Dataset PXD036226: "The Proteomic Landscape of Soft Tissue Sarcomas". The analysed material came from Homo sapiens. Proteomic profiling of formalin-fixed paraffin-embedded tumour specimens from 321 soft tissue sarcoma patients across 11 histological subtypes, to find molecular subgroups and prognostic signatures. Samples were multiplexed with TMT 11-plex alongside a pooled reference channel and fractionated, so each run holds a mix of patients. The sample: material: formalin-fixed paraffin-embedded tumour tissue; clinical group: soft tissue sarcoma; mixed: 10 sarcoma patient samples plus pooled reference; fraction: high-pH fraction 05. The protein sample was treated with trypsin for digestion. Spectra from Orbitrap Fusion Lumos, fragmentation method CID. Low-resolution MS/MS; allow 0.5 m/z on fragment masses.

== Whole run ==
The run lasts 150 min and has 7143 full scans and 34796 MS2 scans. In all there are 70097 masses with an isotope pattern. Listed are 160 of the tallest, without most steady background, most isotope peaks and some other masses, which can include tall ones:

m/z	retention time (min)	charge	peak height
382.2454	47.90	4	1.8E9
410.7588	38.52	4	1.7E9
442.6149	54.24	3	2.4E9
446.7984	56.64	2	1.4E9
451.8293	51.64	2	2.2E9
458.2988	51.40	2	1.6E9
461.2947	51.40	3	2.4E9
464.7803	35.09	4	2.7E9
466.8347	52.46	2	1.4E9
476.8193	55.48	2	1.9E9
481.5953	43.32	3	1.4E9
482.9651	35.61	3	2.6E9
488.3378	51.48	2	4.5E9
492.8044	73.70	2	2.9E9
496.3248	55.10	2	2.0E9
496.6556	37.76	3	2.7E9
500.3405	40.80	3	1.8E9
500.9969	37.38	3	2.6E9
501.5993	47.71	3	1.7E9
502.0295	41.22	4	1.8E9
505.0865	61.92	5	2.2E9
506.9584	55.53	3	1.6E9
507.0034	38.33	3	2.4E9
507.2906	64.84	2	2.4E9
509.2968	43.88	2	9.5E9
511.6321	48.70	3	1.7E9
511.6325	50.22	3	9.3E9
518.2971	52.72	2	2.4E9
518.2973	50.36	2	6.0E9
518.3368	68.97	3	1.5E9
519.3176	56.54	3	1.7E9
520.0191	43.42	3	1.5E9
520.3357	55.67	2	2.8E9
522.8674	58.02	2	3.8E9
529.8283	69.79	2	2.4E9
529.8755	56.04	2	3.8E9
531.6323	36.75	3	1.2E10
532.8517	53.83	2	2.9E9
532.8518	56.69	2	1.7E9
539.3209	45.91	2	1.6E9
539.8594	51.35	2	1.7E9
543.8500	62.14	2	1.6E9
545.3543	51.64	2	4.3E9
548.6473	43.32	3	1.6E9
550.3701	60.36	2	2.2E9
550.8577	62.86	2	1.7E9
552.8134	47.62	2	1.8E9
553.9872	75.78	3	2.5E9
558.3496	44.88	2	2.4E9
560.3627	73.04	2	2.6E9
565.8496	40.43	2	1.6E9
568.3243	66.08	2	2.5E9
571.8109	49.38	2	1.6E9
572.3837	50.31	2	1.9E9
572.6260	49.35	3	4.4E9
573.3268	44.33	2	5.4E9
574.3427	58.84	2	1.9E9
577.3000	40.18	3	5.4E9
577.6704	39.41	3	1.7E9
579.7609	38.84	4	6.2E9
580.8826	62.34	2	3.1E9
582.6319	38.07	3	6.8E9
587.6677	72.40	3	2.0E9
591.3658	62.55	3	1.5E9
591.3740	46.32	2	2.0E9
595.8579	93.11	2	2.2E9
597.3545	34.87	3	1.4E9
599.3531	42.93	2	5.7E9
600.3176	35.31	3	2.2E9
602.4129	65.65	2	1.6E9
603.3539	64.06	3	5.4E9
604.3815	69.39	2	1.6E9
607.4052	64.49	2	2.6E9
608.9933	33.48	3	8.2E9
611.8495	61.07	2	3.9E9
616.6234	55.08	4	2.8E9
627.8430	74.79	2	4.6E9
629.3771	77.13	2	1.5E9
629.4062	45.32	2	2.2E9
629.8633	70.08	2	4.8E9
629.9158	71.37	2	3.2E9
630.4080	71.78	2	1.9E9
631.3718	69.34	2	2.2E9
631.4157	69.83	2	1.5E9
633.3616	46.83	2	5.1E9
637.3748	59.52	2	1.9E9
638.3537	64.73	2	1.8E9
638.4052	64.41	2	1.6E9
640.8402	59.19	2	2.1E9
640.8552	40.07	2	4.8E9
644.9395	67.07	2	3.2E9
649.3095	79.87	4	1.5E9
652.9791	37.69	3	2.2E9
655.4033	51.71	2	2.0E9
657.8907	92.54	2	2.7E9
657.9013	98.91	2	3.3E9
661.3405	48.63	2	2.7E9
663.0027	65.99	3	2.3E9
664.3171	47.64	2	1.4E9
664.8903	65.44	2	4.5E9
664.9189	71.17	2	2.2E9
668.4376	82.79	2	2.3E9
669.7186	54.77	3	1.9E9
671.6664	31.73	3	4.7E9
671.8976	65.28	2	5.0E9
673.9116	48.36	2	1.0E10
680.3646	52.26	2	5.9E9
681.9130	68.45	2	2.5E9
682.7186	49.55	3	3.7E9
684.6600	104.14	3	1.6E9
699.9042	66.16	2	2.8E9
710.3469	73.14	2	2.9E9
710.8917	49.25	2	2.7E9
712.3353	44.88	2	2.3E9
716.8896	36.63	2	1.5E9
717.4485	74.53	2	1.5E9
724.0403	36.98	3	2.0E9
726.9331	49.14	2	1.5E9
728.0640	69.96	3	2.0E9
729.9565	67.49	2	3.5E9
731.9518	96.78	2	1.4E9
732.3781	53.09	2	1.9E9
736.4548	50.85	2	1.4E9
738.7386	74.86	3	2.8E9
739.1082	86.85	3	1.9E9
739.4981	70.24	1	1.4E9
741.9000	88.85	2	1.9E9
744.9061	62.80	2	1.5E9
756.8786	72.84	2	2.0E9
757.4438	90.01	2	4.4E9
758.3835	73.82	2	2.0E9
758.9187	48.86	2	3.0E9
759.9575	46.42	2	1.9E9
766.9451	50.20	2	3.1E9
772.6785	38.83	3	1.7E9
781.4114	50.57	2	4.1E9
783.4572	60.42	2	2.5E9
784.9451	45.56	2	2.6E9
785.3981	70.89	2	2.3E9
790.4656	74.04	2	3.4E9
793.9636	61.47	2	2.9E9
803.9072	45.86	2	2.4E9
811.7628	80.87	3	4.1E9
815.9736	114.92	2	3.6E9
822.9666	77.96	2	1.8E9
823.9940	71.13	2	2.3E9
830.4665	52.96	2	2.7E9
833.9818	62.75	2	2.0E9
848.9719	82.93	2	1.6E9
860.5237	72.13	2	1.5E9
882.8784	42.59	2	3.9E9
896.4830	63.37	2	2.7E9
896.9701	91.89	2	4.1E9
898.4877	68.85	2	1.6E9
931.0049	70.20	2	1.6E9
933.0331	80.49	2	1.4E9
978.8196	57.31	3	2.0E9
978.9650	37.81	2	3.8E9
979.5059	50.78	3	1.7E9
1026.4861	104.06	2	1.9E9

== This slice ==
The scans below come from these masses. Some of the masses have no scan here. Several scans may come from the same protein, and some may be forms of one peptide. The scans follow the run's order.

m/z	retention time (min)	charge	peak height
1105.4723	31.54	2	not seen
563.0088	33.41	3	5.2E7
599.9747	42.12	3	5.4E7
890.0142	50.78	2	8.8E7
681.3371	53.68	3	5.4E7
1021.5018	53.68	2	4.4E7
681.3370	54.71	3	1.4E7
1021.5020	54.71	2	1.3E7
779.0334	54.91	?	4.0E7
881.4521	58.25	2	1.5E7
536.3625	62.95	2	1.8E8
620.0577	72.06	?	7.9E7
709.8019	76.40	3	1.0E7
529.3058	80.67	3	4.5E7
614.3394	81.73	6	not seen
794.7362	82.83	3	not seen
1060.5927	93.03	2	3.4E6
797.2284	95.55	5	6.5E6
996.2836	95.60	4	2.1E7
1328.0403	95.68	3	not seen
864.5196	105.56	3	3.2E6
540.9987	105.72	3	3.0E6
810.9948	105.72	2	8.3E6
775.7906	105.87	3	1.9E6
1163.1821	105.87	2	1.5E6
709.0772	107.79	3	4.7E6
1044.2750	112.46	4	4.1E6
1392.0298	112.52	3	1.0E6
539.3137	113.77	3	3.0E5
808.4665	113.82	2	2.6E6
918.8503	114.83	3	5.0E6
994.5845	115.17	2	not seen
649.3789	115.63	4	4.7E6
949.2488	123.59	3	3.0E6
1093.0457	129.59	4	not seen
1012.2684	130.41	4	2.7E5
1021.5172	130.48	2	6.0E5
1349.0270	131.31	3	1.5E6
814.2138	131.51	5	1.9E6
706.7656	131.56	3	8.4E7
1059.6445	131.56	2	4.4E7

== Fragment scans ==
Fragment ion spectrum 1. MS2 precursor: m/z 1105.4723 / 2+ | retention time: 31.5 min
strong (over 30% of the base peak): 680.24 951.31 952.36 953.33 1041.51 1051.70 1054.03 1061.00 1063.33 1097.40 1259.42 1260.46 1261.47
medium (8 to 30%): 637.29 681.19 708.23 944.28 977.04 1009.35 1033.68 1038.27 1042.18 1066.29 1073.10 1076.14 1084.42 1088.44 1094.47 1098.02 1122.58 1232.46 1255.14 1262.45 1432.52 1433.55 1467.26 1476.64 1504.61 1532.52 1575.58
Annotation: {"637.29": "b3", "680.24": "y4", "708.23": "b4", "951.31": "b7", "1038.27": "b8", "1097.40": "precursor-NH3^2", "1259.42": "y9"}
Rank 1: [TMT6plex]-C[Carbamidomethyl]SC[Carbamidomethyl]AAGDSC[Carbamidomethyl]TC[Carbamidomethyl]AGSC[Carbamidomethyl]K[TMT6plex] (confidence 80%); alternatively something else (confidence 20%)

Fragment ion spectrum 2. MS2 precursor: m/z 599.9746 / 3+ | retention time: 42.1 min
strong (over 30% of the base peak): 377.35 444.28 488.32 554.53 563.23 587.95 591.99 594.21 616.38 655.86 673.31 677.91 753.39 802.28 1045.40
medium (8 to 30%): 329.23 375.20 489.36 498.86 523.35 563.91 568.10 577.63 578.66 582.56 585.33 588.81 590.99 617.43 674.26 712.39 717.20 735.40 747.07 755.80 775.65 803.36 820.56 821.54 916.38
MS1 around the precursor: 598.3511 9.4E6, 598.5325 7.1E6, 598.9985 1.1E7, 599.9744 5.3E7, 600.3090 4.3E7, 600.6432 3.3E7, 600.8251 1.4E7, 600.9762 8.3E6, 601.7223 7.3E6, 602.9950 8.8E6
Annotation: {"329.23": "b1", "375.20": "y3", "377.35": "y6^2", "444.28": "b2", "488.32": "y4", "489.36": "y4 isotope", "498.86": "y8^2", "523.35": "b7^2", "563.23": "y9^2", "591.99": "b8^2", "594.21": "precursor-H2O^3", "616.38": "y5", "617.43": "y5 isotope", "655.86": "b9^2", "673.31": "b4", "674.26": "b4 isotope", "677.91": "y11^2", "712.39": "b10^2", "735.40": "y12^2 or y6-H2O", "753.39": "y6", "755.80": "b11^2", "802.28": "b5", "803.36": "b5 isotope", "916.38": "b6", "1045.40": "b7"}
Rank 1: [TMT6plex]-VDNDENEHQLSLR (confidence 99%)

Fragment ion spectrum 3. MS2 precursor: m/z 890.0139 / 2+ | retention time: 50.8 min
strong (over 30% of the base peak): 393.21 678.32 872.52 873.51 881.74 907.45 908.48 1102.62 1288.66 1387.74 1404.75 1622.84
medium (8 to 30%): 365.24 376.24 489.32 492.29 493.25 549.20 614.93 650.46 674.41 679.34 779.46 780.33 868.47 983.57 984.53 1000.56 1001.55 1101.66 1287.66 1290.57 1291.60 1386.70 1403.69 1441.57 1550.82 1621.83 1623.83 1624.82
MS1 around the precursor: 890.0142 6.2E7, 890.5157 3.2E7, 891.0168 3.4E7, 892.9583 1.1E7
Annotation: {"365.24": "a1", "376.24": "y1", "393.21": "b1", "489.32": "y2", "492.29": "b2", "493.25": "b2 isotope", "549.20": "b3", "650.46": "a4", "674.41": "y4", "678.32": "b4", "679.34": "b4 isotope", "779.46": "b5", "872.52": "y6", "907.45": "b6", "983.57": "y7-NH3", "984.53": "y7-NH3 isotope", "1000.56": "y7", "1101.66": "y8", "1287.66": "y10", "1290.57": "b10", "1386.70": "y11 or b11-NH3", "1403.69": "b11"}
Rank 1: [TMT6plex]-YVGETQPTGQIK[TMT6plex] (confidence 99%)

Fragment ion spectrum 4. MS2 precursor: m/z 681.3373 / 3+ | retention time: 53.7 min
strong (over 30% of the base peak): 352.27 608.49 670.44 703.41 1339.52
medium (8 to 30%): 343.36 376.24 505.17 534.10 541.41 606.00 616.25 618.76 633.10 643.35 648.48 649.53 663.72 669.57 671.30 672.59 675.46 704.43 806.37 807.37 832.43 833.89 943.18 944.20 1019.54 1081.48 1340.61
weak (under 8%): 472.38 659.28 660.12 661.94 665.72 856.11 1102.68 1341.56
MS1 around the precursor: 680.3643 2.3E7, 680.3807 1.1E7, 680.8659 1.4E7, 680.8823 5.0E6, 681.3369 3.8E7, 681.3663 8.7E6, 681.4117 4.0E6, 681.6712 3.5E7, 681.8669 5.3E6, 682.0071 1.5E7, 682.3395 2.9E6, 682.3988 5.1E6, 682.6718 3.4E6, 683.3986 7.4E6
Annotation: {"352.27": "y4^2", "376.24": "y1", "472.38": "y6-H2O^2", "505.17": "y2", "541.41": "b7^2", "606.00": "b8^2", "618.76": "y8^2", "643.35": "b4", "670.44": "b9^2", "675.46": "precursor-H2O^3", "703.41": "y4", "704.43": "y4 isotope", "806.37": "b5", "807.37": "b5 isotope", "832.43": "y5", "833.89": "b12^2", "1081.48": "b7", "1339.52": "b9", "1340.61": "b9 isotope"}
Rank 1: [TMT6plex]-DINAYN[Deamidated]C[Carbamidomethyl]EEPTEK[TMT6plex] (confidence 95%)

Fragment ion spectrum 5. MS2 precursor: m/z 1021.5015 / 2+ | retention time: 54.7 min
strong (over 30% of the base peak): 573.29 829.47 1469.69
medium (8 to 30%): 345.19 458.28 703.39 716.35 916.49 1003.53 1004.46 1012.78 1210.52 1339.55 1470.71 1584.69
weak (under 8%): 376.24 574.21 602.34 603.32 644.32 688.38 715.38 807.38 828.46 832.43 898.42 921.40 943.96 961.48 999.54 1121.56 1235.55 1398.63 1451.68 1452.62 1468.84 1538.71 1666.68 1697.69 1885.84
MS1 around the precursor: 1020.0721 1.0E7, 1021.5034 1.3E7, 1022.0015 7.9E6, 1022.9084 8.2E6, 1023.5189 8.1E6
The same neutral mass as scan 4, in a different charge state. A modification may sit on another residue here, which would move the fragments between the two sites. The peaks in common include that scan's b9, y1, y4 and y5.
Annotation: {"345.19": "b1", "376.24": "y1", "458.28": "b2", "573.29": "b3", "574.21": "b3 isotope", "644.32": "b4", "703.39": "y4", "807.38": "b5", "832.43": "y5", "921.40": "b6", "961.48": "y6", "1012.78": "precursor-H2O^2", "1121.56": "y7", "1210.52": "b8", "1235.55": "y8", "1339.55": "b9", "1398.63": "y9", "1451.68": "y10-H2O", "1452.62": "y10-NH3", "1469.69": "y10", "1470.71": "y10 isotope", "1584.69": "y11", "1666.68": "b12", "1697.69": "y12"}
Rank 1: [TMT6plex]-DIN[Deamidated]AYNC[Carbamidomethyl]EEPTEK[TMT6plex] (confidence 99%)

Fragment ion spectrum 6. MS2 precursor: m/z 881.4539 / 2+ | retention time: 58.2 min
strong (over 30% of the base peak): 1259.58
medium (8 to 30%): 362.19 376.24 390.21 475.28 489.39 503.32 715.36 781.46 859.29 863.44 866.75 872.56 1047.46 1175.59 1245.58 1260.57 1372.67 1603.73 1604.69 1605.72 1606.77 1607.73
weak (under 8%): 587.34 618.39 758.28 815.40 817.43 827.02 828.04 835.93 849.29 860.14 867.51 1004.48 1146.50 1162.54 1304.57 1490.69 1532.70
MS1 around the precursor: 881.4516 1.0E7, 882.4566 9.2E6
Annotation: {"362.19": "a1", "390.21": "b1", "475.28": "a2", "503.32": "b2", "715.36": "y7", "758.28": "b5", "872.56": "precursor-H2O^2", "1004.48": "y9", "1047.46": "b7", "1146.50": "b8", "1162.54": "y11", "1245.58": "b9", "1259.58": "y12", "1260.57": "y12 isotope", "1372.67": "y13", "1490.69": "b12"}
Rank 1: [TMT6plex]-C[Carbamidomethyl]LPSAC[Carbamidomethyl]EVVTGSPR (confidence 99%)

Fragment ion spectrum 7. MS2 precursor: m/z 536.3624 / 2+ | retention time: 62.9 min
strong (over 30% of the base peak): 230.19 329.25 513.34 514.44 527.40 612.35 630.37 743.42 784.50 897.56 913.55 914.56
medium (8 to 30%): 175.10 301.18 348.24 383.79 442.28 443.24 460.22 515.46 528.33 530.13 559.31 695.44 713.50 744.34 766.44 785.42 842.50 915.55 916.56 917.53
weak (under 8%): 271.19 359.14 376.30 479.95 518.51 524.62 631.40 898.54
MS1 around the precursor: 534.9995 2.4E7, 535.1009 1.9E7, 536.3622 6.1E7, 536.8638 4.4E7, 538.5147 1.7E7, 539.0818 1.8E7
Annotation: {"175.10": "y1", "301.18": "a1", "329.25": "b1", "359.14": "y3", "442.28": "b2", "460.22": "y4", "513.34": "b3", "527.40": "precursor-H2O^2", "559.31": "y5", "612.35": "b4", "630.37": "y6", "631.40": "y6 isotope", "695.44": "b5-H2O", "713.50": "b5", "743.42": "y7", "744.34": "y7 isotope", "766.44": "b6-H2O", "784.50": "b6", "785.42": "b6 isotope", "897.56": "b7", "898.54": "b7 isotope"}
Rank 1: [TMT6plex]-VLAVTAIR (confidence 99%)

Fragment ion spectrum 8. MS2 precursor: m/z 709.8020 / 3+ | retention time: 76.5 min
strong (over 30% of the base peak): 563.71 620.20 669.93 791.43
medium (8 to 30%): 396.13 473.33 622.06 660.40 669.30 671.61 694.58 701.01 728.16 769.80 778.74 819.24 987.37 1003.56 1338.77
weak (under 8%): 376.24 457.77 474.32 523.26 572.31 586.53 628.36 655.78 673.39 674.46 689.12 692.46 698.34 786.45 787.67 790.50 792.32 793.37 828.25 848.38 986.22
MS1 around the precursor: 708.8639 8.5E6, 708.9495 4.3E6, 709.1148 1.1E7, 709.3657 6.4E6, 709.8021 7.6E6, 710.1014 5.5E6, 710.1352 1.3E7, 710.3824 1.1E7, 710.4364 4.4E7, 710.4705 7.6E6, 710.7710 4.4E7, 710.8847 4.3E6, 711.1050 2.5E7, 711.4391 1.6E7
Annotation: {"376.24": "y1", "473.33": "y2", "474.32": "y2 isotope", "572.31": "y3", "586.53": "b6^2", "622.06": "b7^2", "671.61": "b8^2", "673.39": "y4", "728.16": "b9^2", "778.74": "b10^2", "786.45": "y5", "819.24": "b11-H2O^2", "828.25": "b11^2"}
Rank 1: [TMT6plex]-E[Methyl]LK[TMT6plex]TVQAVLTVPK[TMT6plex] (confidence 85%); alternatively something else (confidence 15%)

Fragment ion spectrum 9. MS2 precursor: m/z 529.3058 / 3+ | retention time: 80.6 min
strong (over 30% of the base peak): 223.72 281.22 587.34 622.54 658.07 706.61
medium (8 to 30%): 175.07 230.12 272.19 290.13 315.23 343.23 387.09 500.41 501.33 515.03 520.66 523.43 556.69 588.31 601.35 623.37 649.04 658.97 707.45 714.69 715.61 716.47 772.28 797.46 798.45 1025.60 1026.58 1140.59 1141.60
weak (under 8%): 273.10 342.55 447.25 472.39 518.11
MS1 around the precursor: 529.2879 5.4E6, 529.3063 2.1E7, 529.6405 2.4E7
Annotation: {"175.07": "y1", "223.72": "y3^2", "272.19": "y2-H2O or y4-H2O^2", "281.22": "y4^2", "290.13": "y2", "315.23": "a1", "343.23": "b1", "500.41": "y8^2", "523.43": "precursor-H2O^3", "587.34": "b3", "588.31": "b3 isotope", "622.54": "y10^2", "649.04": "b9^2", "706.61": "b10^2", "772.28": "y6-NH3", "797.46": "b5", "1025.60": "b7", "1026.58": "b7 isotope", "1140.59": "b8"}
Rank 1: [TMT6plex]-LPFPIIDDRN[Deamidated]R (confidence 99%)

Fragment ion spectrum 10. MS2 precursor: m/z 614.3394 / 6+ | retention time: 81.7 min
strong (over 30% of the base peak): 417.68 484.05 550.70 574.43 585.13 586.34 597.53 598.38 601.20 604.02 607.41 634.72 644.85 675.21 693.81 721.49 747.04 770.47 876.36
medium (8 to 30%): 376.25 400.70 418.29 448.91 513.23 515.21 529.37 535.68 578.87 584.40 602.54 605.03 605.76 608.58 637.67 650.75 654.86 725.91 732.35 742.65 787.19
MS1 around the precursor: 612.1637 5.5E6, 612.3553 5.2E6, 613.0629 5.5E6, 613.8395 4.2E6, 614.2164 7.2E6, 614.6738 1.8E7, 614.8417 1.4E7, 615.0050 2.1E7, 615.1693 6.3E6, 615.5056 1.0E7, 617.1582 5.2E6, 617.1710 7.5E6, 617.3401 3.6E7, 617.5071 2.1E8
Annotation: no ion series assigned
Rank 1: unknown

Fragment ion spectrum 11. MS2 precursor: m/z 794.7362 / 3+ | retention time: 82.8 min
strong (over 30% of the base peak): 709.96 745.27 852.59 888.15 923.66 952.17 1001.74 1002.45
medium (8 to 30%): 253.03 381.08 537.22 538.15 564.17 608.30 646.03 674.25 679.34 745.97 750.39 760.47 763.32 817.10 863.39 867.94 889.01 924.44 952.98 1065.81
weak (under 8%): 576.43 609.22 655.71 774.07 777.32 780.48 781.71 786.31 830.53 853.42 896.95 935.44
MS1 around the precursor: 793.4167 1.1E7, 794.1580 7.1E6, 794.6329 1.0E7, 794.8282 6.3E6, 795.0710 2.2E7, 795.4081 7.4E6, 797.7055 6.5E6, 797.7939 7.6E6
Annotation: {"253.03": "y2", "381.08": "y3", "537.22": "y5", "538.15": "y5 isotope", "608.30": "y6", "679.34": "y7", "745.27": "b5-NH3", "750.39": "y8", "760.47": "y16^2 or b13^2", "817.10": "b14^2", "852.59": "b15^2", "863.39": "y9 or b6", "888.15": "b16^2", "923.66": "b17^2", "952.17": "b18^2", "1001.74": "b19^2", "1065.81": "b20^2"}
Rank 1: [TMT6plex]-NTGMETPTGVC[Carbamidomethyl]AALAAAGVQPH (confidence 90%)

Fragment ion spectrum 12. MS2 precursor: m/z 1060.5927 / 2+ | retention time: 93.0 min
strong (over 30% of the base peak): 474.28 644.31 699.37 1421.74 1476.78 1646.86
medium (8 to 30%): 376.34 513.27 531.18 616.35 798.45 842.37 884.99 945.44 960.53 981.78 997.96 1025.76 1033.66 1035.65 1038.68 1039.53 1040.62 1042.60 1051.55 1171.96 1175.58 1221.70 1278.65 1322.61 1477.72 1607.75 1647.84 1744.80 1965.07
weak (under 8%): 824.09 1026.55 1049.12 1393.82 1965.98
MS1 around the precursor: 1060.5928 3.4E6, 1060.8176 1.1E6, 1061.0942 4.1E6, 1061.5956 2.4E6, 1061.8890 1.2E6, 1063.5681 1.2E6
Annotation: {"376.34": "y1", "474.28": "b2", "513.27": "y2", "531.18": "b3", "616.35": "a4", "644.31": "b4", "699.37": "y3", "798.45": "y4", "824.09": "y12^2", "842.37": "b6", "945.44": "y5", "1051.55": "precursor-H2O^2", "1175.58": "b9", "1221.70": "y7", "1278.65": "y8", "1322.61": "b10", "1393.82": "a11", "1421.74": "b11", "1476.78": "y10", "1477.72": "y10 isotope", "1607.75": "b12", "1646.86": "y12", "1647.84": "y12 isotope", "1744.80": "b13"}
Rank 1: [TMT6plex]-EDGLPTGYLFVWHK[TMT6plex] (confidence 99%)

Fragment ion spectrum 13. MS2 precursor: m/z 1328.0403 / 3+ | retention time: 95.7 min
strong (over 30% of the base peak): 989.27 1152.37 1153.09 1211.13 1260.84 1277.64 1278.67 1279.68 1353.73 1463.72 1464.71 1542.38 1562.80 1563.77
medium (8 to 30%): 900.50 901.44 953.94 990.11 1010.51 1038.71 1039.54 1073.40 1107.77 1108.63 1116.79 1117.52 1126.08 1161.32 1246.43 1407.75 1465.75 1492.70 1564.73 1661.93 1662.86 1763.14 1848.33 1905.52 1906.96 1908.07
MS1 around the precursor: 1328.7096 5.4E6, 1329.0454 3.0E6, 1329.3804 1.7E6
Annotation: {"900.50": "b6", "901.44": "b6 isotope", "953.94": "y19^2 or b15^2", "989.27": "b16^2", "1010.51": "y9", "1038.71": "b17^2", "1116.79": "b19-H2O^2", "1161.32": "b20^2", "1277.64": "y12", "1278.67": "y12 isotope", "1463.72": "y14", "1492.70": "b10", "1562.80": "y15", "1563.77": "y15 isotope", "1661.93": "y16", "1662.86": "y16 isotope", "1906.96": "y19", "1908.07": "y19 isotope"}
Rank 1: [TMT6plex]-ILTVEDHYYEGGIGEAVSSAVVGEPGITVTHLAVNR (confidence 90%)

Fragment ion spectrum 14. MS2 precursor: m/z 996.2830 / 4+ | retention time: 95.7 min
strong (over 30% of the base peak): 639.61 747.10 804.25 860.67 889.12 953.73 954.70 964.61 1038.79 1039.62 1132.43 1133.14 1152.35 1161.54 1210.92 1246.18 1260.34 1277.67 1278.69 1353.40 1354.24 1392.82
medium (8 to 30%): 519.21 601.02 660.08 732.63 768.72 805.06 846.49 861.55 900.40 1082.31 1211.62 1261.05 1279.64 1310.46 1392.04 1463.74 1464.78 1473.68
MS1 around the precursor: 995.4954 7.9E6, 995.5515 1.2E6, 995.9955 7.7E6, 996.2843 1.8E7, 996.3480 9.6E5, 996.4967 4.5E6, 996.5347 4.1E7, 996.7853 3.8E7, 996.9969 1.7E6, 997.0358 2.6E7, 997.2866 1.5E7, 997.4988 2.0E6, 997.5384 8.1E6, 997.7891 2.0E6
Same neutral mass as scan 13, in a different charge state and at about the same time. Shared peaks include scan 13's b6, b20^2, y12 and y14.
Annotation: {"519.21": "b7^2", "601.02": "b8^2", "639.61": "y12^2", "732.63": "y14^2", "747.10": "b10^2", "804.25": "b12^2", "860.67": "b13^2", "889.12": "b14^2", "900.40": "b6", "953.73": "b15^2 or y19^2", "1038.79": "b17^2 or y21^2", "1082.31": "b18^2", "1132.43": "y23^2", "1161.54": "b20^2", "1210.92": "b21^2", "1260.34": "b22^2", "1277.67": "y12", "1278.69": "y12 isotope", "1310.46": "y27^2", "1353.40": "b24^2", "1392.04": "y28^2", "1392.82": "b25-H2O^2", "1463.74": "y14", "1464.78": "y14 isotope", "1473.68": "y29^2"}
Rank 1: [TMT6plex]-ILTVEDHYYEGGIGEAVSSAVVGEPGITVTHLAVNR (confidence 90%)

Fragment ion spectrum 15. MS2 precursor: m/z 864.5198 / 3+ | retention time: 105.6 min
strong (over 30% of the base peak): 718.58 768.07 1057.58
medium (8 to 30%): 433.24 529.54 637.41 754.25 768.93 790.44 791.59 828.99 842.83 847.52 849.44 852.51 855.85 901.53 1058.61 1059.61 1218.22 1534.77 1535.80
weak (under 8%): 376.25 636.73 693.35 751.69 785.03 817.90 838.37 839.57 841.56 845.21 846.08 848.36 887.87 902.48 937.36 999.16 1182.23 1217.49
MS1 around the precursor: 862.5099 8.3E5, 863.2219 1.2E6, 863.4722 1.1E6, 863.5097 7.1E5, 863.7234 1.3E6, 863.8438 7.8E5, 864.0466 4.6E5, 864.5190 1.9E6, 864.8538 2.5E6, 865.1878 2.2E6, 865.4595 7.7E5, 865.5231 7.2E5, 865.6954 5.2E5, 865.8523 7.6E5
Annotation: {"376.25": "y1", "433.24": "y2", "529.54": "y8^2", "636.73": "b6^2", "693.35": "y4", "718.58": "b7^2", "768.07": "b8^2", "790.44": "y5", "791.59": "y5 isotope", "817.90": "y12^2", "847.52": "y6", "848.36": "y6 isotope", "901.53": "b11^2", "1057.58": "y8", "1058.61": "y8 isotope", "1534.77": "b8", "1535.80": "b8 isotope"}
Rank 1: [TMT6plex]-D[Methyl]IQK[TMT6plex]WEYVPLGPFLGK[TMT6plex] (confidence 55%); alternatively [TMT6plex]-DIQK[TMT6plex]WE[Methyl]YVPLGPFLGK[TMT6plex] (confidence 30%); alternatively something else (confidence 15%)
These differ only in where the modification sits.

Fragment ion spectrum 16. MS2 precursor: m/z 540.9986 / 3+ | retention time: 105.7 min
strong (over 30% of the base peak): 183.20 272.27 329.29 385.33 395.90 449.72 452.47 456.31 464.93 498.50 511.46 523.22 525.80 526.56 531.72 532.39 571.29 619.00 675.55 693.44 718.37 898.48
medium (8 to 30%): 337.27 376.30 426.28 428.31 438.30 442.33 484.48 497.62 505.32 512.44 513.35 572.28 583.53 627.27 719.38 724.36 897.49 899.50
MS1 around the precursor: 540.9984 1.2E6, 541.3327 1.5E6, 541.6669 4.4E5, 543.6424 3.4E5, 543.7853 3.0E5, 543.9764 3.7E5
Annotation: {"272.27": "y2", "329.29": "b1", "385.33": "y3", "395.90": "b6^2", "426.28": "b2", "438.30": "y4-H2O", "452.47": "b7^2", "456.31": "y4", "464.93": "y8^2", "484.48": "y9-H2O^2", "511.46": "a3", "525.80": "b8^2", "571.29": "y5", "572.28": "y5 isotope", "583.53": "b9^2", "619.00": "b10^2", "675.55": "b11^2", "693.44": "b5", "718.37": "y6", "719.38": "y6 isotope", "724.36": "b12^2"}
Rank 1: [TMT6plex]-VPLPGPLFDALPR (confidence 99%)

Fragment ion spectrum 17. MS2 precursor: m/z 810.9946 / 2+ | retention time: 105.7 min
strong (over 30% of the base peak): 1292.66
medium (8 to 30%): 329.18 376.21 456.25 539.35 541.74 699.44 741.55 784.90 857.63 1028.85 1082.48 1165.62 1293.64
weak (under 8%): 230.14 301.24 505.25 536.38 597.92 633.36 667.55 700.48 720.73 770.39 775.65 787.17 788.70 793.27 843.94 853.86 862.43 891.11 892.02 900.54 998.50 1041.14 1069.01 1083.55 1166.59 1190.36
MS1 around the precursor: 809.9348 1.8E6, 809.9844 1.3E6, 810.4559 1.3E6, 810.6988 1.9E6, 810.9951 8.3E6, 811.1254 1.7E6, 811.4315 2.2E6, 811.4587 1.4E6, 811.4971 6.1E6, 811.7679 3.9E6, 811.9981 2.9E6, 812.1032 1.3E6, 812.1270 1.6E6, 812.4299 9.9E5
Annotation: {"301.24": "a1", "329.18": "b1", "456.25": "y4", "539.35": "b3", "541.74": "y10^2", "1082.48": "y10", "1083.55": "y10 isotope", "1165.62": "b9", "1166.59": "b9 isotope", "1292.66": "y12", "1293.64": "y12 isotope"}
Rank 1: [TMT6plex]-VPLPGPLFDALPR (confidence 90%)

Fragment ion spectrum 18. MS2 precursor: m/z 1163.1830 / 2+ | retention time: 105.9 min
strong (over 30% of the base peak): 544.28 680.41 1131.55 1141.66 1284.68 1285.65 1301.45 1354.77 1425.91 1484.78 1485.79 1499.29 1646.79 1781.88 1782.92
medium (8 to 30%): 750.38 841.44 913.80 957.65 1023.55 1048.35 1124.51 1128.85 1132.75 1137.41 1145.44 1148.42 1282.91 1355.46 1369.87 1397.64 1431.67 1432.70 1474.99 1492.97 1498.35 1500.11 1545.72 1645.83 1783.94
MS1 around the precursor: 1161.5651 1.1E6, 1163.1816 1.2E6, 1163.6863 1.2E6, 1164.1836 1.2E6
Annotation: {"544.28": "b3", "680.41": "y6", "841.44": "b6", "1023.55": "y9 or b8-H2O", "1284.68": "y12", "1285.65": "b11-NH3", "1397.64": "y13", "1431.67": "b12", "1432.70": "b12 isotope", "1484.78": "y14", "1645.83": "b14", "1781.88": "y17"}
Rank 1: [TMT6plex]-SVQPTVSLGGFEITPPVVLR (confidence 90%)

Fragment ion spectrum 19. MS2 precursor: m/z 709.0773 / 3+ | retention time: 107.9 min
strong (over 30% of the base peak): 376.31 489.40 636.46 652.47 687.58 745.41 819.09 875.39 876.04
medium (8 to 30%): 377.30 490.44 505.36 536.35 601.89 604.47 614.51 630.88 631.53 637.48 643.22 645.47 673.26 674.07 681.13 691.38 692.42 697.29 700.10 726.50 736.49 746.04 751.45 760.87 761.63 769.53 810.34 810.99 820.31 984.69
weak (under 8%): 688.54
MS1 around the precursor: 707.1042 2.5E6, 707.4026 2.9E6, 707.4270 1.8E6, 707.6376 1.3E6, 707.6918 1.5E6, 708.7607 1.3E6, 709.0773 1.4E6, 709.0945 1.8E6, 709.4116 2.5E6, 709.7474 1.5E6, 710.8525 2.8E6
Annotation: {"376.31": "y1", "377.30": "y1 isotope", "489.40": "y2", "490.44": "y2 isotope", "536.35": "b8-H2O^2", "601.89": "b9^2", "636.46": "y3", "637.48": "y3 isotope", "652.47": "b10^2", "726.50": "b5", "736.49": "b12-H2O^2", "745.41": "b12^2", "819.09": "b13^2", "875.39": "b14^2"}
Rank 1: [TMT6plex]-VGNIIDTM[Oxidation]ITDAFLK[TMT6plex] (confidence 90%)

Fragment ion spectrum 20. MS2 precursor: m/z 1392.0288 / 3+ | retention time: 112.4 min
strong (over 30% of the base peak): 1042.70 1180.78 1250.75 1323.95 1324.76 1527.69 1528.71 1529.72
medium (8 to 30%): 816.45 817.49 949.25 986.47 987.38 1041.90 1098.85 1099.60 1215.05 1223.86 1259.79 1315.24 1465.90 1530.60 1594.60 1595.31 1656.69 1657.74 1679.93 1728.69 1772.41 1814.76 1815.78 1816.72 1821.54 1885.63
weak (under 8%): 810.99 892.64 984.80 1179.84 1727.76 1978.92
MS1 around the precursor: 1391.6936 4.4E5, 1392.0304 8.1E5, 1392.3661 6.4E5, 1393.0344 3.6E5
Annotation: {"810.99": "b10^2", "816.45": "b3", "817.49": "b3 isotope", "892.64": "b11^2", "949.25": "b12^2", "984.80": "b13^2", "986.47": "y8", "987.38": "y8 isotope", "1041.90": "b14^2", "1098.85": "b15^2", "1179.84": "b16^2", "1215.05": "b17-NH3^2 or b17-H2O^2", "1223.86": "b17^2", "1323.95": "b19^2", "1527.69": "y13", "1594.60": "b24^2", "1656.69": "y14", "1657.74": "y14 isotope", "1727.76": "y15", "1814.76": "y16", "1815.78": "y16 isotope"}
Rank 1: [TMT6plex]-NK[TMT6plex]DGYVQVEEYIADLYSAEPGEEEPAWVQTER with an M+1 precursor (confidence 80%); alternatively something else (confidence 20%)

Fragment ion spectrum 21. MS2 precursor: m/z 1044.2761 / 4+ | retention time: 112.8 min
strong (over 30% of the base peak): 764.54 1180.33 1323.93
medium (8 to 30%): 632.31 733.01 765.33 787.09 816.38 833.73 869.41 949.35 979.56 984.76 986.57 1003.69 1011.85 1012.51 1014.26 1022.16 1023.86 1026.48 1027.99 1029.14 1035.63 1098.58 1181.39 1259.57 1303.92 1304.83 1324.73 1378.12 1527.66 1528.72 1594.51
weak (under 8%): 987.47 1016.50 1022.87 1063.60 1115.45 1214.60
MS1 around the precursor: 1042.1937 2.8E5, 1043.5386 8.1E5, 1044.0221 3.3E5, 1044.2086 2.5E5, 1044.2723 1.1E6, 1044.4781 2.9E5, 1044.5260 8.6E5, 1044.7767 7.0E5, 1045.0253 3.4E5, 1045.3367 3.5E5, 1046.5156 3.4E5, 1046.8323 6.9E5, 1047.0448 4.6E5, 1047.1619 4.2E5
Annotation: {"632.31": "y5", "764.54": "y13^2", "816.38": "b3", "949.35": "b12^2", "984.76": "b13^2", "986.57": "y8", "987.47": "y8 isotope", "1098.58": "b15^2 or y9-NH3", "1115.45": "y9", "1180.33": "b16^2", "1214.60": "b17-H2O^2", "1259.57": "b18^2", "1323.93": "b19^2", "1527.66": "y13", "1528.72": "y13 isotope", "1594.51": "b24^2"}
Rank 1: [TMT6plex]-NK[TMT6plex]DGYVQVEEYIADLYSAEPGEEEPAWVQTER with an M+1 precursor (confidence 90%)

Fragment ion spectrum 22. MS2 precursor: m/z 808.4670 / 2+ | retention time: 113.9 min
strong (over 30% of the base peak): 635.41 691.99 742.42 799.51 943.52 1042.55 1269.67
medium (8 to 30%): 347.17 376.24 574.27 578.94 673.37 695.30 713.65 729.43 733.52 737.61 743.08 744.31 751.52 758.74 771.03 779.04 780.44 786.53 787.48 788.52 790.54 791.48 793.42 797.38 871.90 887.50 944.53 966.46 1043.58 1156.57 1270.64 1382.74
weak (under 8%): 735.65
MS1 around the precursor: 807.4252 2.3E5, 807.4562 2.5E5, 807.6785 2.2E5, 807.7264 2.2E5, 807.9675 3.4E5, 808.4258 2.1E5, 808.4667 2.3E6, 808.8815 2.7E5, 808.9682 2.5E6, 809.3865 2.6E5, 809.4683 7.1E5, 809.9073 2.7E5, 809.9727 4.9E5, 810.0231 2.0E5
Annotation: {"347.17": "y3", "574.27": "y5", "673.37": "y6", "729.43": "b5", "786.53": "y7", "799.51": "precursor-H2O^2", "887.50": "y8", "943.52": "b7", "944.53": "b7 isotope", "1042.55": "b8", "1043.58": "b8 isotope", "1156.57": "b9", "1269.67": "b10", "1270.64": "b10 isotope", "1382.74": "b11"}
Rank 1: [TMT6plex]-GVDEVTIVNILTN (confidence 99%)

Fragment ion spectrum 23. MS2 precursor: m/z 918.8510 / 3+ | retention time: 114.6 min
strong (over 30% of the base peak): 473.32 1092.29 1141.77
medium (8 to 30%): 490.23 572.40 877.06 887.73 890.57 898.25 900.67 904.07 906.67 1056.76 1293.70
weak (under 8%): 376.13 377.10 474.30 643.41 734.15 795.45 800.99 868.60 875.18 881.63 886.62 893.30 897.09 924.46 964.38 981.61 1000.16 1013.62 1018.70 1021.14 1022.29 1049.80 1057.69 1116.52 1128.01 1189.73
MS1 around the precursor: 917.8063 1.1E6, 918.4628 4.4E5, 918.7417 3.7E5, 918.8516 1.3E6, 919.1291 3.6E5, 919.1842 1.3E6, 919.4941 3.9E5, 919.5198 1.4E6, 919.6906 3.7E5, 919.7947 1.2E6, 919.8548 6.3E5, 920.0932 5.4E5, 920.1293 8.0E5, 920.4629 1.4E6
Annotation: {"376.13": "y1", "473.32": "y2", "474.30": "y2 isotope", "572.40": "y3", "643.41": "y4", "887.73": "b15^2", "906.67": "y7-H2O", "924.46": "y7", "964.38": "b17^2", "981.61": "y8", "1021.14": "b18^2", "1056.76": "b19^2", "1092.29": "b20^2", "1141.77": "b21^2", "1293.70": "b11"}
Rank 1: [TMT6plex]-AYTASLGETAVAFDFGPLAAVPK[TMT6plex] (confidence 90%)

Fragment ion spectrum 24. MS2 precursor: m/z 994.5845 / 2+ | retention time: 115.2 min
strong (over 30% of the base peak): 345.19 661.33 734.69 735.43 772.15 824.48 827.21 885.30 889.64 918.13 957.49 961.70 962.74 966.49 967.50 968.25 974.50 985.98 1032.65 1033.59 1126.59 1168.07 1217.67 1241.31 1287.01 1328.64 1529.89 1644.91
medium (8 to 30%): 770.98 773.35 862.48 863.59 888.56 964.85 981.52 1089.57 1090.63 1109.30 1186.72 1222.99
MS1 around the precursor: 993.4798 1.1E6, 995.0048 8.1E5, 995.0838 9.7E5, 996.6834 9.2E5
Annotation: no ion series assigned
Rank 1: no confident match

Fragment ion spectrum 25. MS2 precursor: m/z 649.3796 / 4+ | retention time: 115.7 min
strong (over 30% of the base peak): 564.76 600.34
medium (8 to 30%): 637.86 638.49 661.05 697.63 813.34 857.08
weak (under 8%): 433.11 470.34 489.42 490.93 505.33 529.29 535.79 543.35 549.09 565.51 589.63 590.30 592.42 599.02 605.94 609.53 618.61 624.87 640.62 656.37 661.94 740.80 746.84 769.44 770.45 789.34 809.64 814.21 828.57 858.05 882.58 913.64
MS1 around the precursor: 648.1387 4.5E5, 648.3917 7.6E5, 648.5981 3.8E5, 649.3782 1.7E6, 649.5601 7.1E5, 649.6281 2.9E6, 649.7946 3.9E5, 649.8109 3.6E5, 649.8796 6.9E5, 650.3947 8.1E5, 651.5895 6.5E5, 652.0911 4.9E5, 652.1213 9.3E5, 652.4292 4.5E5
Annotation: {"505.33": "y2", "543.35": "b3", "564.76": "y5^2", "600.34": "y6^2", "638.49": "b4-H2O", "656.37": "b4", "769.44": "b5", "828.57": "y10^2", "857.08": "y11^2", "882.58": "b6", "913.64": "y12^2"}
Rank 1: [TMT6plex]-ELAILLGMLDPAEK[TMT6plex]DEK[TMT6plex] with a sodium ion in place of a proton (+21.982 Da); the site is not settled (confidence 90%)

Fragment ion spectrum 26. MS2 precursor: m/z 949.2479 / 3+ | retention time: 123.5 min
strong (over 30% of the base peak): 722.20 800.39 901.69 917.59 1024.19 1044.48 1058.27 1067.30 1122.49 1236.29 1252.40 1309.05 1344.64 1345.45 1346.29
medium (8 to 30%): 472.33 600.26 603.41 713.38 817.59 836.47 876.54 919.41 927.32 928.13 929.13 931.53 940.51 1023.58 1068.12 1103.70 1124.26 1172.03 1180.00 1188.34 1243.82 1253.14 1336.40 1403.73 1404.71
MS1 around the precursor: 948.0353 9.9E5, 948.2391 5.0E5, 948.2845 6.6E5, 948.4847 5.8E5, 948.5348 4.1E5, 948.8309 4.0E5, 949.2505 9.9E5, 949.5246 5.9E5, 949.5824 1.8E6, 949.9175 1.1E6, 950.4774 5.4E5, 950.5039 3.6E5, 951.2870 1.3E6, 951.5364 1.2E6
Annotation: {"472.33": "b2", "600.26": "b3", "603.41": "y3", "713.38": "b4", "722.20": "y8^2", "800.39": "b5", "901.69": "y11^2", "1023.58": "y13^2", "1044.48": "b7", "1067.30": "y14^2", "1103.70": "y5", "1122.49": "b15^2", "1172.03": "b16^2", "1252.40": "y17^2", "1403.73": "b10", "1404.71": "b10 isotope"}
Rank 1: [TMT6plex]-IEQLSPFPFDLLLK[TMT6plex]E[Methyl]VQK[TMT6plex] (confidence 85%); alternatively something else (confidence 15%)

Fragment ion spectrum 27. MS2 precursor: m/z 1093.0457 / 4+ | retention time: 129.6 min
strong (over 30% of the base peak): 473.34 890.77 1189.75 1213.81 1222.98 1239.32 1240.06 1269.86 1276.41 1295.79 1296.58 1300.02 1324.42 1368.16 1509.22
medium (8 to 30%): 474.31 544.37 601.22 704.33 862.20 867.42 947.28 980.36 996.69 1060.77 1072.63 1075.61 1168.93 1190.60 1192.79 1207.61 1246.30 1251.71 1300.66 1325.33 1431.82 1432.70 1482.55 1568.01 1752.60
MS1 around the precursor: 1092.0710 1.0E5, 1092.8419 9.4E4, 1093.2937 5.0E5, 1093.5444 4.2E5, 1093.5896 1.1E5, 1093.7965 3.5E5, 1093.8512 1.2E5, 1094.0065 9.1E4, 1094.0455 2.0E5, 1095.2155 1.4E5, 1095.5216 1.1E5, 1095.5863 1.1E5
Annotation: {"473.34": "y2", "474.31": "y2 isotope", "544.37": "y3", "601.22": "b6-H2O", "704.33": "y4", "862.20": "y15^2", "867.42": "y5", "890.77": "y16^2", "947.28": "y17^2", "996.69": "y18^2", "1060.77": "y19^2 or b18^2", "1189.75": "b20^2", "1207.61": "y31-H2O^3 or y31-NH3^3", "1239.32": "b21^2", "1246.30": "y22^2", "1295.79": "b22^2", "1324.42": "b23^2", "1431.82": "b26^2", "1482.55": "b27^2"}
Rank 1: [Acetyl]-SEDSSALPWSINRDDYELQEVIGSGATAVVQAAYC[Carbamidomethyl]APK[TMT6plex] (confidence 90%)

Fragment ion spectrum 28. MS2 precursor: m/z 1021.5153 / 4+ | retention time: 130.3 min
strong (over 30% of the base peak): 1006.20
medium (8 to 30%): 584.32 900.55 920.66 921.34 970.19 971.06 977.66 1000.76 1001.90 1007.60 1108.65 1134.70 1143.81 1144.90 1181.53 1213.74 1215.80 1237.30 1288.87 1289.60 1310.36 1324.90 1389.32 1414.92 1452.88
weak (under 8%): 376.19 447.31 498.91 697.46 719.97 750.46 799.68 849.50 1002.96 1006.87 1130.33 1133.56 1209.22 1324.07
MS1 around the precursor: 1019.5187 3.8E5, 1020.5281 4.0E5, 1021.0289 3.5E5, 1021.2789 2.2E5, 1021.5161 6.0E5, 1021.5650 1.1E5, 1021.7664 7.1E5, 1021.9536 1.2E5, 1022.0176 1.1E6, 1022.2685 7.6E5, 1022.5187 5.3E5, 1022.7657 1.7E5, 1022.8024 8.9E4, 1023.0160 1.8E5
Annotation: {"376.19": "y1", "447.31": "y2", "498.91": "b7^2", "584.32": "y3", "697.46": "y4", "849.50": "b6", "920.66": "y14^2", "970.19": "y15^2", "1006.20": "y24^3", "1007.60": "b16-H2O^2", "1134.70": "y18-H2O^2", "1143.81": "y18^2", "1324.07": "y21^2"}
Rank 1: [TMT6plex]-FQSSAVM[Oxidation]ALQEAC[Carbamidomethyl]EAYLVGLFEDTNLC[Carbamidomethyl]AIHAK[TMT6plex] plus a sodium ion in place of a proton (+21.982 Da), site not determined (confidence 40%); alternatively something else (confidence 60%)

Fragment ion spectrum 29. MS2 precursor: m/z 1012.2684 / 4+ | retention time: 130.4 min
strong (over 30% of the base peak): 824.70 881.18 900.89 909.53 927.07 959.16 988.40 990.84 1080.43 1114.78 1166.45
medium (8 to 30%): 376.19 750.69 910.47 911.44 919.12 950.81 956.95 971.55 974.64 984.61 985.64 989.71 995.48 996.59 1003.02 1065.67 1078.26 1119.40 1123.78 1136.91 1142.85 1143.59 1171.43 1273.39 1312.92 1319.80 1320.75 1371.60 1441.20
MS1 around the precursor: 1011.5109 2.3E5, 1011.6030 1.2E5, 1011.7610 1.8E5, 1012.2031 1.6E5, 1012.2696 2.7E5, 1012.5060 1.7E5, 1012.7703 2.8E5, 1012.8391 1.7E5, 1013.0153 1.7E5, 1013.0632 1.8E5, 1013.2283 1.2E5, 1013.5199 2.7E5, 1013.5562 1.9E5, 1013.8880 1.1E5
Annotation: {"376.19": "y1", "824.70": "y12^2", "881.18": "y13^2", "909.53": "y14^2", "911.44": "y6-NH3", "959.16": "y15^2", "1065.67": "b17^2", "1114.78": "b18^2", "1123.78": "y18-H2O^2", "1143.59": "b19^2", "1312.92": "y21^2", "1371.60": "y10", "1441.20": "y23^2"}
Rank 1: [TMT6plex]-FQ[Deamidated]SSAVMALQEAC[Carbamidomethyl]EAYLVGLFEDTNLC[Carbamidomethyl]AIHAK[TMT6plex] (confidence 35%); alternatively [TMT6plex]-FQSSAVMALQ[Deamidated]EAC[Carbamidomethyl]EAYLVGLFEDTNLC[Carbamidomethyl]AIHAK[TMT6plex] (confidence 20%); alternatively [TMT6plex]-FQSSAVMALQEAC[Carbamidomethyl]EAYLVGLFEDTNLC[Carbamidomethyl]AIHAK[TMT6plex] with an M+1 precursor (confidence 5%); alternatively something else (confidence 40%)

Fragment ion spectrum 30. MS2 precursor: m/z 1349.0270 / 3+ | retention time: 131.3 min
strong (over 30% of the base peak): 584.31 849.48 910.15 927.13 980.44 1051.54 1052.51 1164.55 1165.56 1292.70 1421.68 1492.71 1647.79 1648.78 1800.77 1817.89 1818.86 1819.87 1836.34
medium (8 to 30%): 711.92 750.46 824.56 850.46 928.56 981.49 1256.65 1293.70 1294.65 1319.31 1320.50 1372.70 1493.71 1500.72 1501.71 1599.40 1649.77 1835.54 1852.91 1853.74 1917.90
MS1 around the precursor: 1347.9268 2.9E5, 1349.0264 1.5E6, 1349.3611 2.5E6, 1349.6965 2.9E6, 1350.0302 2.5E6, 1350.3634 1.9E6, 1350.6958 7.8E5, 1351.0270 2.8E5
Annotation: {"584.31": "y3", "750.46": "y5-H2O or b5", "824.56": "y12^2", "849.48": "b6", "850.46": "b6 isotope", "927.13": "b15^2", "928.56": "y6", "980.44": "b7", "981.49": "b7 isotope", "1051.54": "b8", "1052.51": "b8 isotope", "1164.55": "b9", "1165.56": "b9 isotope", "1256.65": "y9", "1292.70": "b10", "1293.70": "b10 isotope", "1421.68": "b11", "1492.71": "b12", "1493.71": "b12 isotope", "1500.72": "y11", "1501.71": "y11 isotope", "1647.79": "y12", "1648.78": "y27^2", "1817.89": "y14", "1818.86": "y14 isotope", "1835.54": "b31^2", "1852.91": "b15", "1853.74": "b15 isotope"}
Rank 1: [TMT6plex]-FQSSAVMALQEAC[Carbamidomethyl]EAYLVGLFEDTNLC[Carbamidomethyl]AIHAK[TMT6plex] (confidence 99%)

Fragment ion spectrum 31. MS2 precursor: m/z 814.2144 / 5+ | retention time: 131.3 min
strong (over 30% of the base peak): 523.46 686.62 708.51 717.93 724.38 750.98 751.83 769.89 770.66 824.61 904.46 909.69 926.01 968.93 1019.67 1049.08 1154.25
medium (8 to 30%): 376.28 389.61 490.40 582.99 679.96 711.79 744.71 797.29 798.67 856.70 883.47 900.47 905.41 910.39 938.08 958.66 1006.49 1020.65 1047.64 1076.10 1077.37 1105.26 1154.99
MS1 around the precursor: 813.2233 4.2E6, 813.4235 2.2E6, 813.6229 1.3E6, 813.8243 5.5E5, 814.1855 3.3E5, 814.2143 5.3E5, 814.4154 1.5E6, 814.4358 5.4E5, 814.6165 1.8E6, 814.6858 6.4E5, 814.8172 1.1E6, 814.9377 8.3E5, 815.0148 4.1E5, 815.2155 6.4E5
Annotation: {"376.28": "y1", "582.99": "b9^2", "686.62": "y10^2", "750.98": "y11^2", "824.61": "y12^2", "909.69": "y14^2", "910.39": "y6-H2O", "926.01": "y22^3", "1006.49": "y24^3 or y16-H2O^2", "1019.67": "b16^2", "1076.10": "b17^2", "1154.25": "b19^2"}
Rank 1: [TMT6plex]-FQSSAVMALQEAC[Carbamidomethyl]EAYLVGLFEDTNLC[Carbamidomethyl]AIHAK[TMT6plex] and a sodium ion in place of a proton (+21.982 Da), position not fixed by the fragments (confidence 40%); alternatively something else (confidence 60%)

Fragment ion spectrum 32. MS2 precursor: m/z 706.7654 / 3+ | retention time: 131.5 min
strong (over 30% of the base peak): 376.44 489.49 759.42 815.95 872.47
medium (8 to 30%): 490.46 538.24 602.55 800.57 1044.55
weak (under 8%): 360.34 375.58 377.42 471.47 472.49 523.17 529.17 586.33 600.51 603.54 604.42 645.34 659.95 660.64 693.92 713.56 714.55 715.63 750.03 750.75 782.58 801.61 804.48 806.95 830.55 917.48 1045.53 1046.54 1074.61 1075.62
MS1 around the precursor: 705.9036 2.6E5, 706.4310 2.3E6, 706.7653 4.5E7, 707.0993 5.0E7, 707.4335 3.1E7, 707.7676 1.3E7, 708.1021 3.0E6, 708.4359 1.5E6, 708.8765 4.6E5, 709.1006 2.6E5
Compared with scan 26, this peptide measures about 727.45 Da lighter. Recurring here: that scan's b4, b5 and b7. Shifted by that mass, divided by the ion's charge: scan 26's y5 to 376.44 (y1 here), y11^2 to 538.24 (y7^2 here), y13^2 to 659.95 (y9^2 here).
Annotation: {"376.44": "y1", "377.42": "y1 isotope", "471.47": "y2-H2O", "489.49": "y2", "490.46": "y2 isotope", "538.24": "y7^2", "602.55": "y3", "603.54": "y3 isotope", "659.95": "y9^2", "713.56": "b4", "714.55": "b4 isotope", "750.03": "b11-H2O^2", "782.58": "b5-H2O", "800.57": "b5", "801.61": "b5 isotope", "815.95": "b12^2", "872.47": "b13^2", "1044.55": "b7", "1045.53": "b7 isotope"}
Rank 1: [TMT6plex]-IEQLSPFPFDLLLK[TMT6plex] (confidence 99%)

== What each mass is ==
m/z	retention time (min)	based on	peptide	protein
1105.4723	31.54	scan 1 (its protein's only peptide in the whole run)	[TMT6plex]-C[Carbamidomethyl]SC[Carbamidomethyl]AAGDSC[Carbamidomethyl]TC[Carbamidomethyl]AGSC[Carbamidomethyl]K[TMT6plex] (uncertain)	MT2A, if the peptide is right (rests on one peptide)
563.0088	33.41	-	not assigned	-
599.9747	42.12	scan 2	[TMT6plex]-VDNDENEHQLSLR	NPM1
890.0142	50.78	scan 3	[TMT6plex]-YVGETQPTGQIK[TMT6plex]	SAMHD1
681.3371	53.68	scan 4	[TMT6plex]-DINAYN[Deamidated]C[Carbamidomethyl]EEPTEK[TMT6plex]	PRDX6
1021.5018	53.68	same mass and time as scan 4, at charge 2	[TMT6plex]-DINAYN[Deamidated]C[Carbamidomethyl]EEPTEK[TMT6plex]	PRDX6
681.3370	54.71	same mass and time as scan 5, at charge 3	[TMT6plex]-DIN[Deamidated]AYNC[Carbamidomethyl]EEPTEK[TMT6plex]	PRDX6
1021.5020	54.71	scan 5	[TMT6plex]-DIN[Deamidated]AYNC[Carbamidomethyl]EEPTEK[TMT6plex]	PRDX6
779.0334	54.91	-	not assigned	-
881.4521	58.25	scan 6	[TMT6plex]-C[Carbamidomethyl]LPSAC[Carbamidomethyl]EVVTGSPR	VWF
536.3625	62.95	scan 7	[TMT6plex]-VLAVTAIR	GART
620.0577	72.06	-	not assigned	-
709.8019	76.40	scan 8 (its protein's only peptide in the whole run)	[TMT6plex]-E[Methyl]LK[TMT6plex]TVQAVLTVPK[TMT6plex]	SERPINF1 (rests on one peptide)
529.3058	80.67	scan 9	[TMT6plex]-LPFPIIDDRN[Deamidated]R	PRDX6
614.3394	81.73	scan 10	not assigned	-
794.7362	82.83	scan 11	[TMT6plex]-NTGMETPTGVC[Carbamidomethyl]AALAAAGVQPH	CD14
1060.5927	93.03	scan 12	[TMT6plex]-EDGLPTGYLFVWHK[TMT6plex]	FKBP10
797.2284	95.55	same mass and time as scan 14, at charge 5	[TMT6plex]-ILTVEDHYYEGGIGEAVSSAVVGEPGITVTHLAVNR	TKT
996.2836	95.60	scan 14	[TMT6plex]-ILTVEDHYYEGGIGEAVSSAVVGEPGITVTHLAVNR	TKT
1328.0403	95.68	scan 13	[TMT6plex]-ILTVEDHYYEGGIGEAVSSAVVGEPGITVTHLAVNR	TKT
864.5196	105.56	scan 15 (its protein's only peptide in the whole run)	[TMT6plex]-D[Methyl]IQK[TMT6plex]WEYVPLGPFLGK[TMT6plex] (site uncertain)	FAH (rests on one peptide)
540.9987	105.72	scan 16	[TMT6plex]-VPLPGPLFDALPR	INPP4A
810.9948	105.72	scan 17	[TMT6plex]-VPLPGPLFDALPR	INPP4A
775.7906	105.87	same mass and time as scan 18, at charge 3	[TMT6plex]-SVQPTVSLGGFEITPPVVLR	NPM1
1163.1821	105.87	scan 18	[TMT6plex]-SVQPTVSLGGFEITPPVVLR	NPM1
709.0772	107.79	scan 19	[TMT6plex]-VGNIIDTM[Oxidation]ITDAFLK[TMT6plex]	SAMHD1
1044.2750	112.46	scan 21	[TMT6plex]-NK[TMT6plex]DGYVQVEEYIADLYSAEPGEEEPAWVQTER with an M+1 precursor	RCN3
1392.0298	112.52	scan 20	[TMT6plex]-NK[TMT6plex]DGYVQVEEYIADLYSAEPGEEEPAWVQTER with an M+1 precursor (uncertain)	RCN3, if the peptide is right
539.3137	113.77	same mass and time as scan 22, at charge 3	[TMT6plex]-GVDEVTIVNILTN	ANXA2
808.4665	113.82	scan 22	[TMT6plex]-GVDEVTIVNILTN	ANXA2
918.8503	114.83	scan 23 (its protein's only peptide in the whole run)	[TMT6plex]-AYTASLGETAVAFDFGPLAAVPK[TMT6plex]	NUP88 (rests on one peptide)
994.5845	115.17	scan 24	not assigned	-
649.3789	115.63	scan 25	[TMT6plex]-ELAILLGMLDPAEK[TMT6plex]DEK[TMT6plex] and a sodium ion in place of a proton (+21.982 Da), position not fixed by the fragments	PRDX6
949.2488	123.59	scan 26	[TMT6plex]-IEQLSPFPFDLLLK[TMT6plex]E[Methyl]VQK[TMT6plex]	OGDH
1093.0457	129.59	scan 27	[Acetyl]-SEDSSALPWSINRDDYELQEVIGSGATAVVQAAYC[Carbamidomethyl]APK[TMT6plex]	OXSR1
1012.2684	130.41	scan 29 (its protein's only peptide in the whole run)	[TMT6plex]-FQ[Deamidated]SSAVMALQEAC[Carbamidomethyl]EAYLVGLFEDTNLC[Carbamidomethyl]AIHAK[TMT6plex] (only a guess)	H3C1, if the peptide is right (rests on one peptide)
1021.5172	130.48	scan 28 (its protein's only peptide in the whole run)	[TMT6plex]-FQSSAVM[Oxidation]ALQEAC[Carbamidomethyl]EAYLVGLFEDTNLC[Carbamidomethyl]AIHAK[TMT6plex] with a sodium ion in place of a proton (+21.982 Da); the site is not settled (only a guess)	H3C1, if the peptide is right (rests on one peptide)
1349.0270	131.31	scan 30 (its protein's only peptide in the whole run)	[TMT6plex]-FQSSAVMALQEAC[Carbamidomethyl]EAYLVGLFEDTNLC[Carbamidomethyl]AIHAK[TMT6plex]	H3C1 (rests on one peptide)
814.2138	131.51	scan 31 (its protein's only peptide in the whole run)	[TMT6plex]-FQSSAVMALQEAC[Carbamidomethyl]EAYLVGLFEDTNLC[Carbamidomethyl]AIHAK[TMT6plex] + a sodium ion in place of a proton (+21.982 Da) (site open) (only a guess)	H3C1, if the peptide is right (rests on one peptide)
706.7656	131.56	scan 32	[TMT6plex]-IEQLSPFPFDLLLK[TMT6plex]	OGDH
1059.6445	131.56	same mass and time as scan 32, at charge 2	[TMT6plex]-IEQLSPFPFDLLLK[TMT6plex]	OGDH

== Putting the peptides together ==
- Scans 2 and 18: 2 peptides of Nucleophosmin (NPM1, P06748). These scans cover residues 33-45 and 82-101 of its 294 residues.
- Scans 3 and 19: 2 peptides of Deoxynucleoside triphosphate triphosphohydrolase SAMHD1 (SAMHD1, Q9Y3Z3). These scans cover residues 378-392 and 456-467 of its 626 residues.
- Scans 4, 5, 9 and 25: 3 peptides of Peroxiredoxin-6 (PRDX6, P30041). These scans cover residues 85-125 of its 224 residues.
- Scans 26 and 32: 2 peptides of 2-oxoglutarate dehydrogenase complex component E1 (OGDH, Q02218). These scans cover residues 930-947 of its 1023 residues.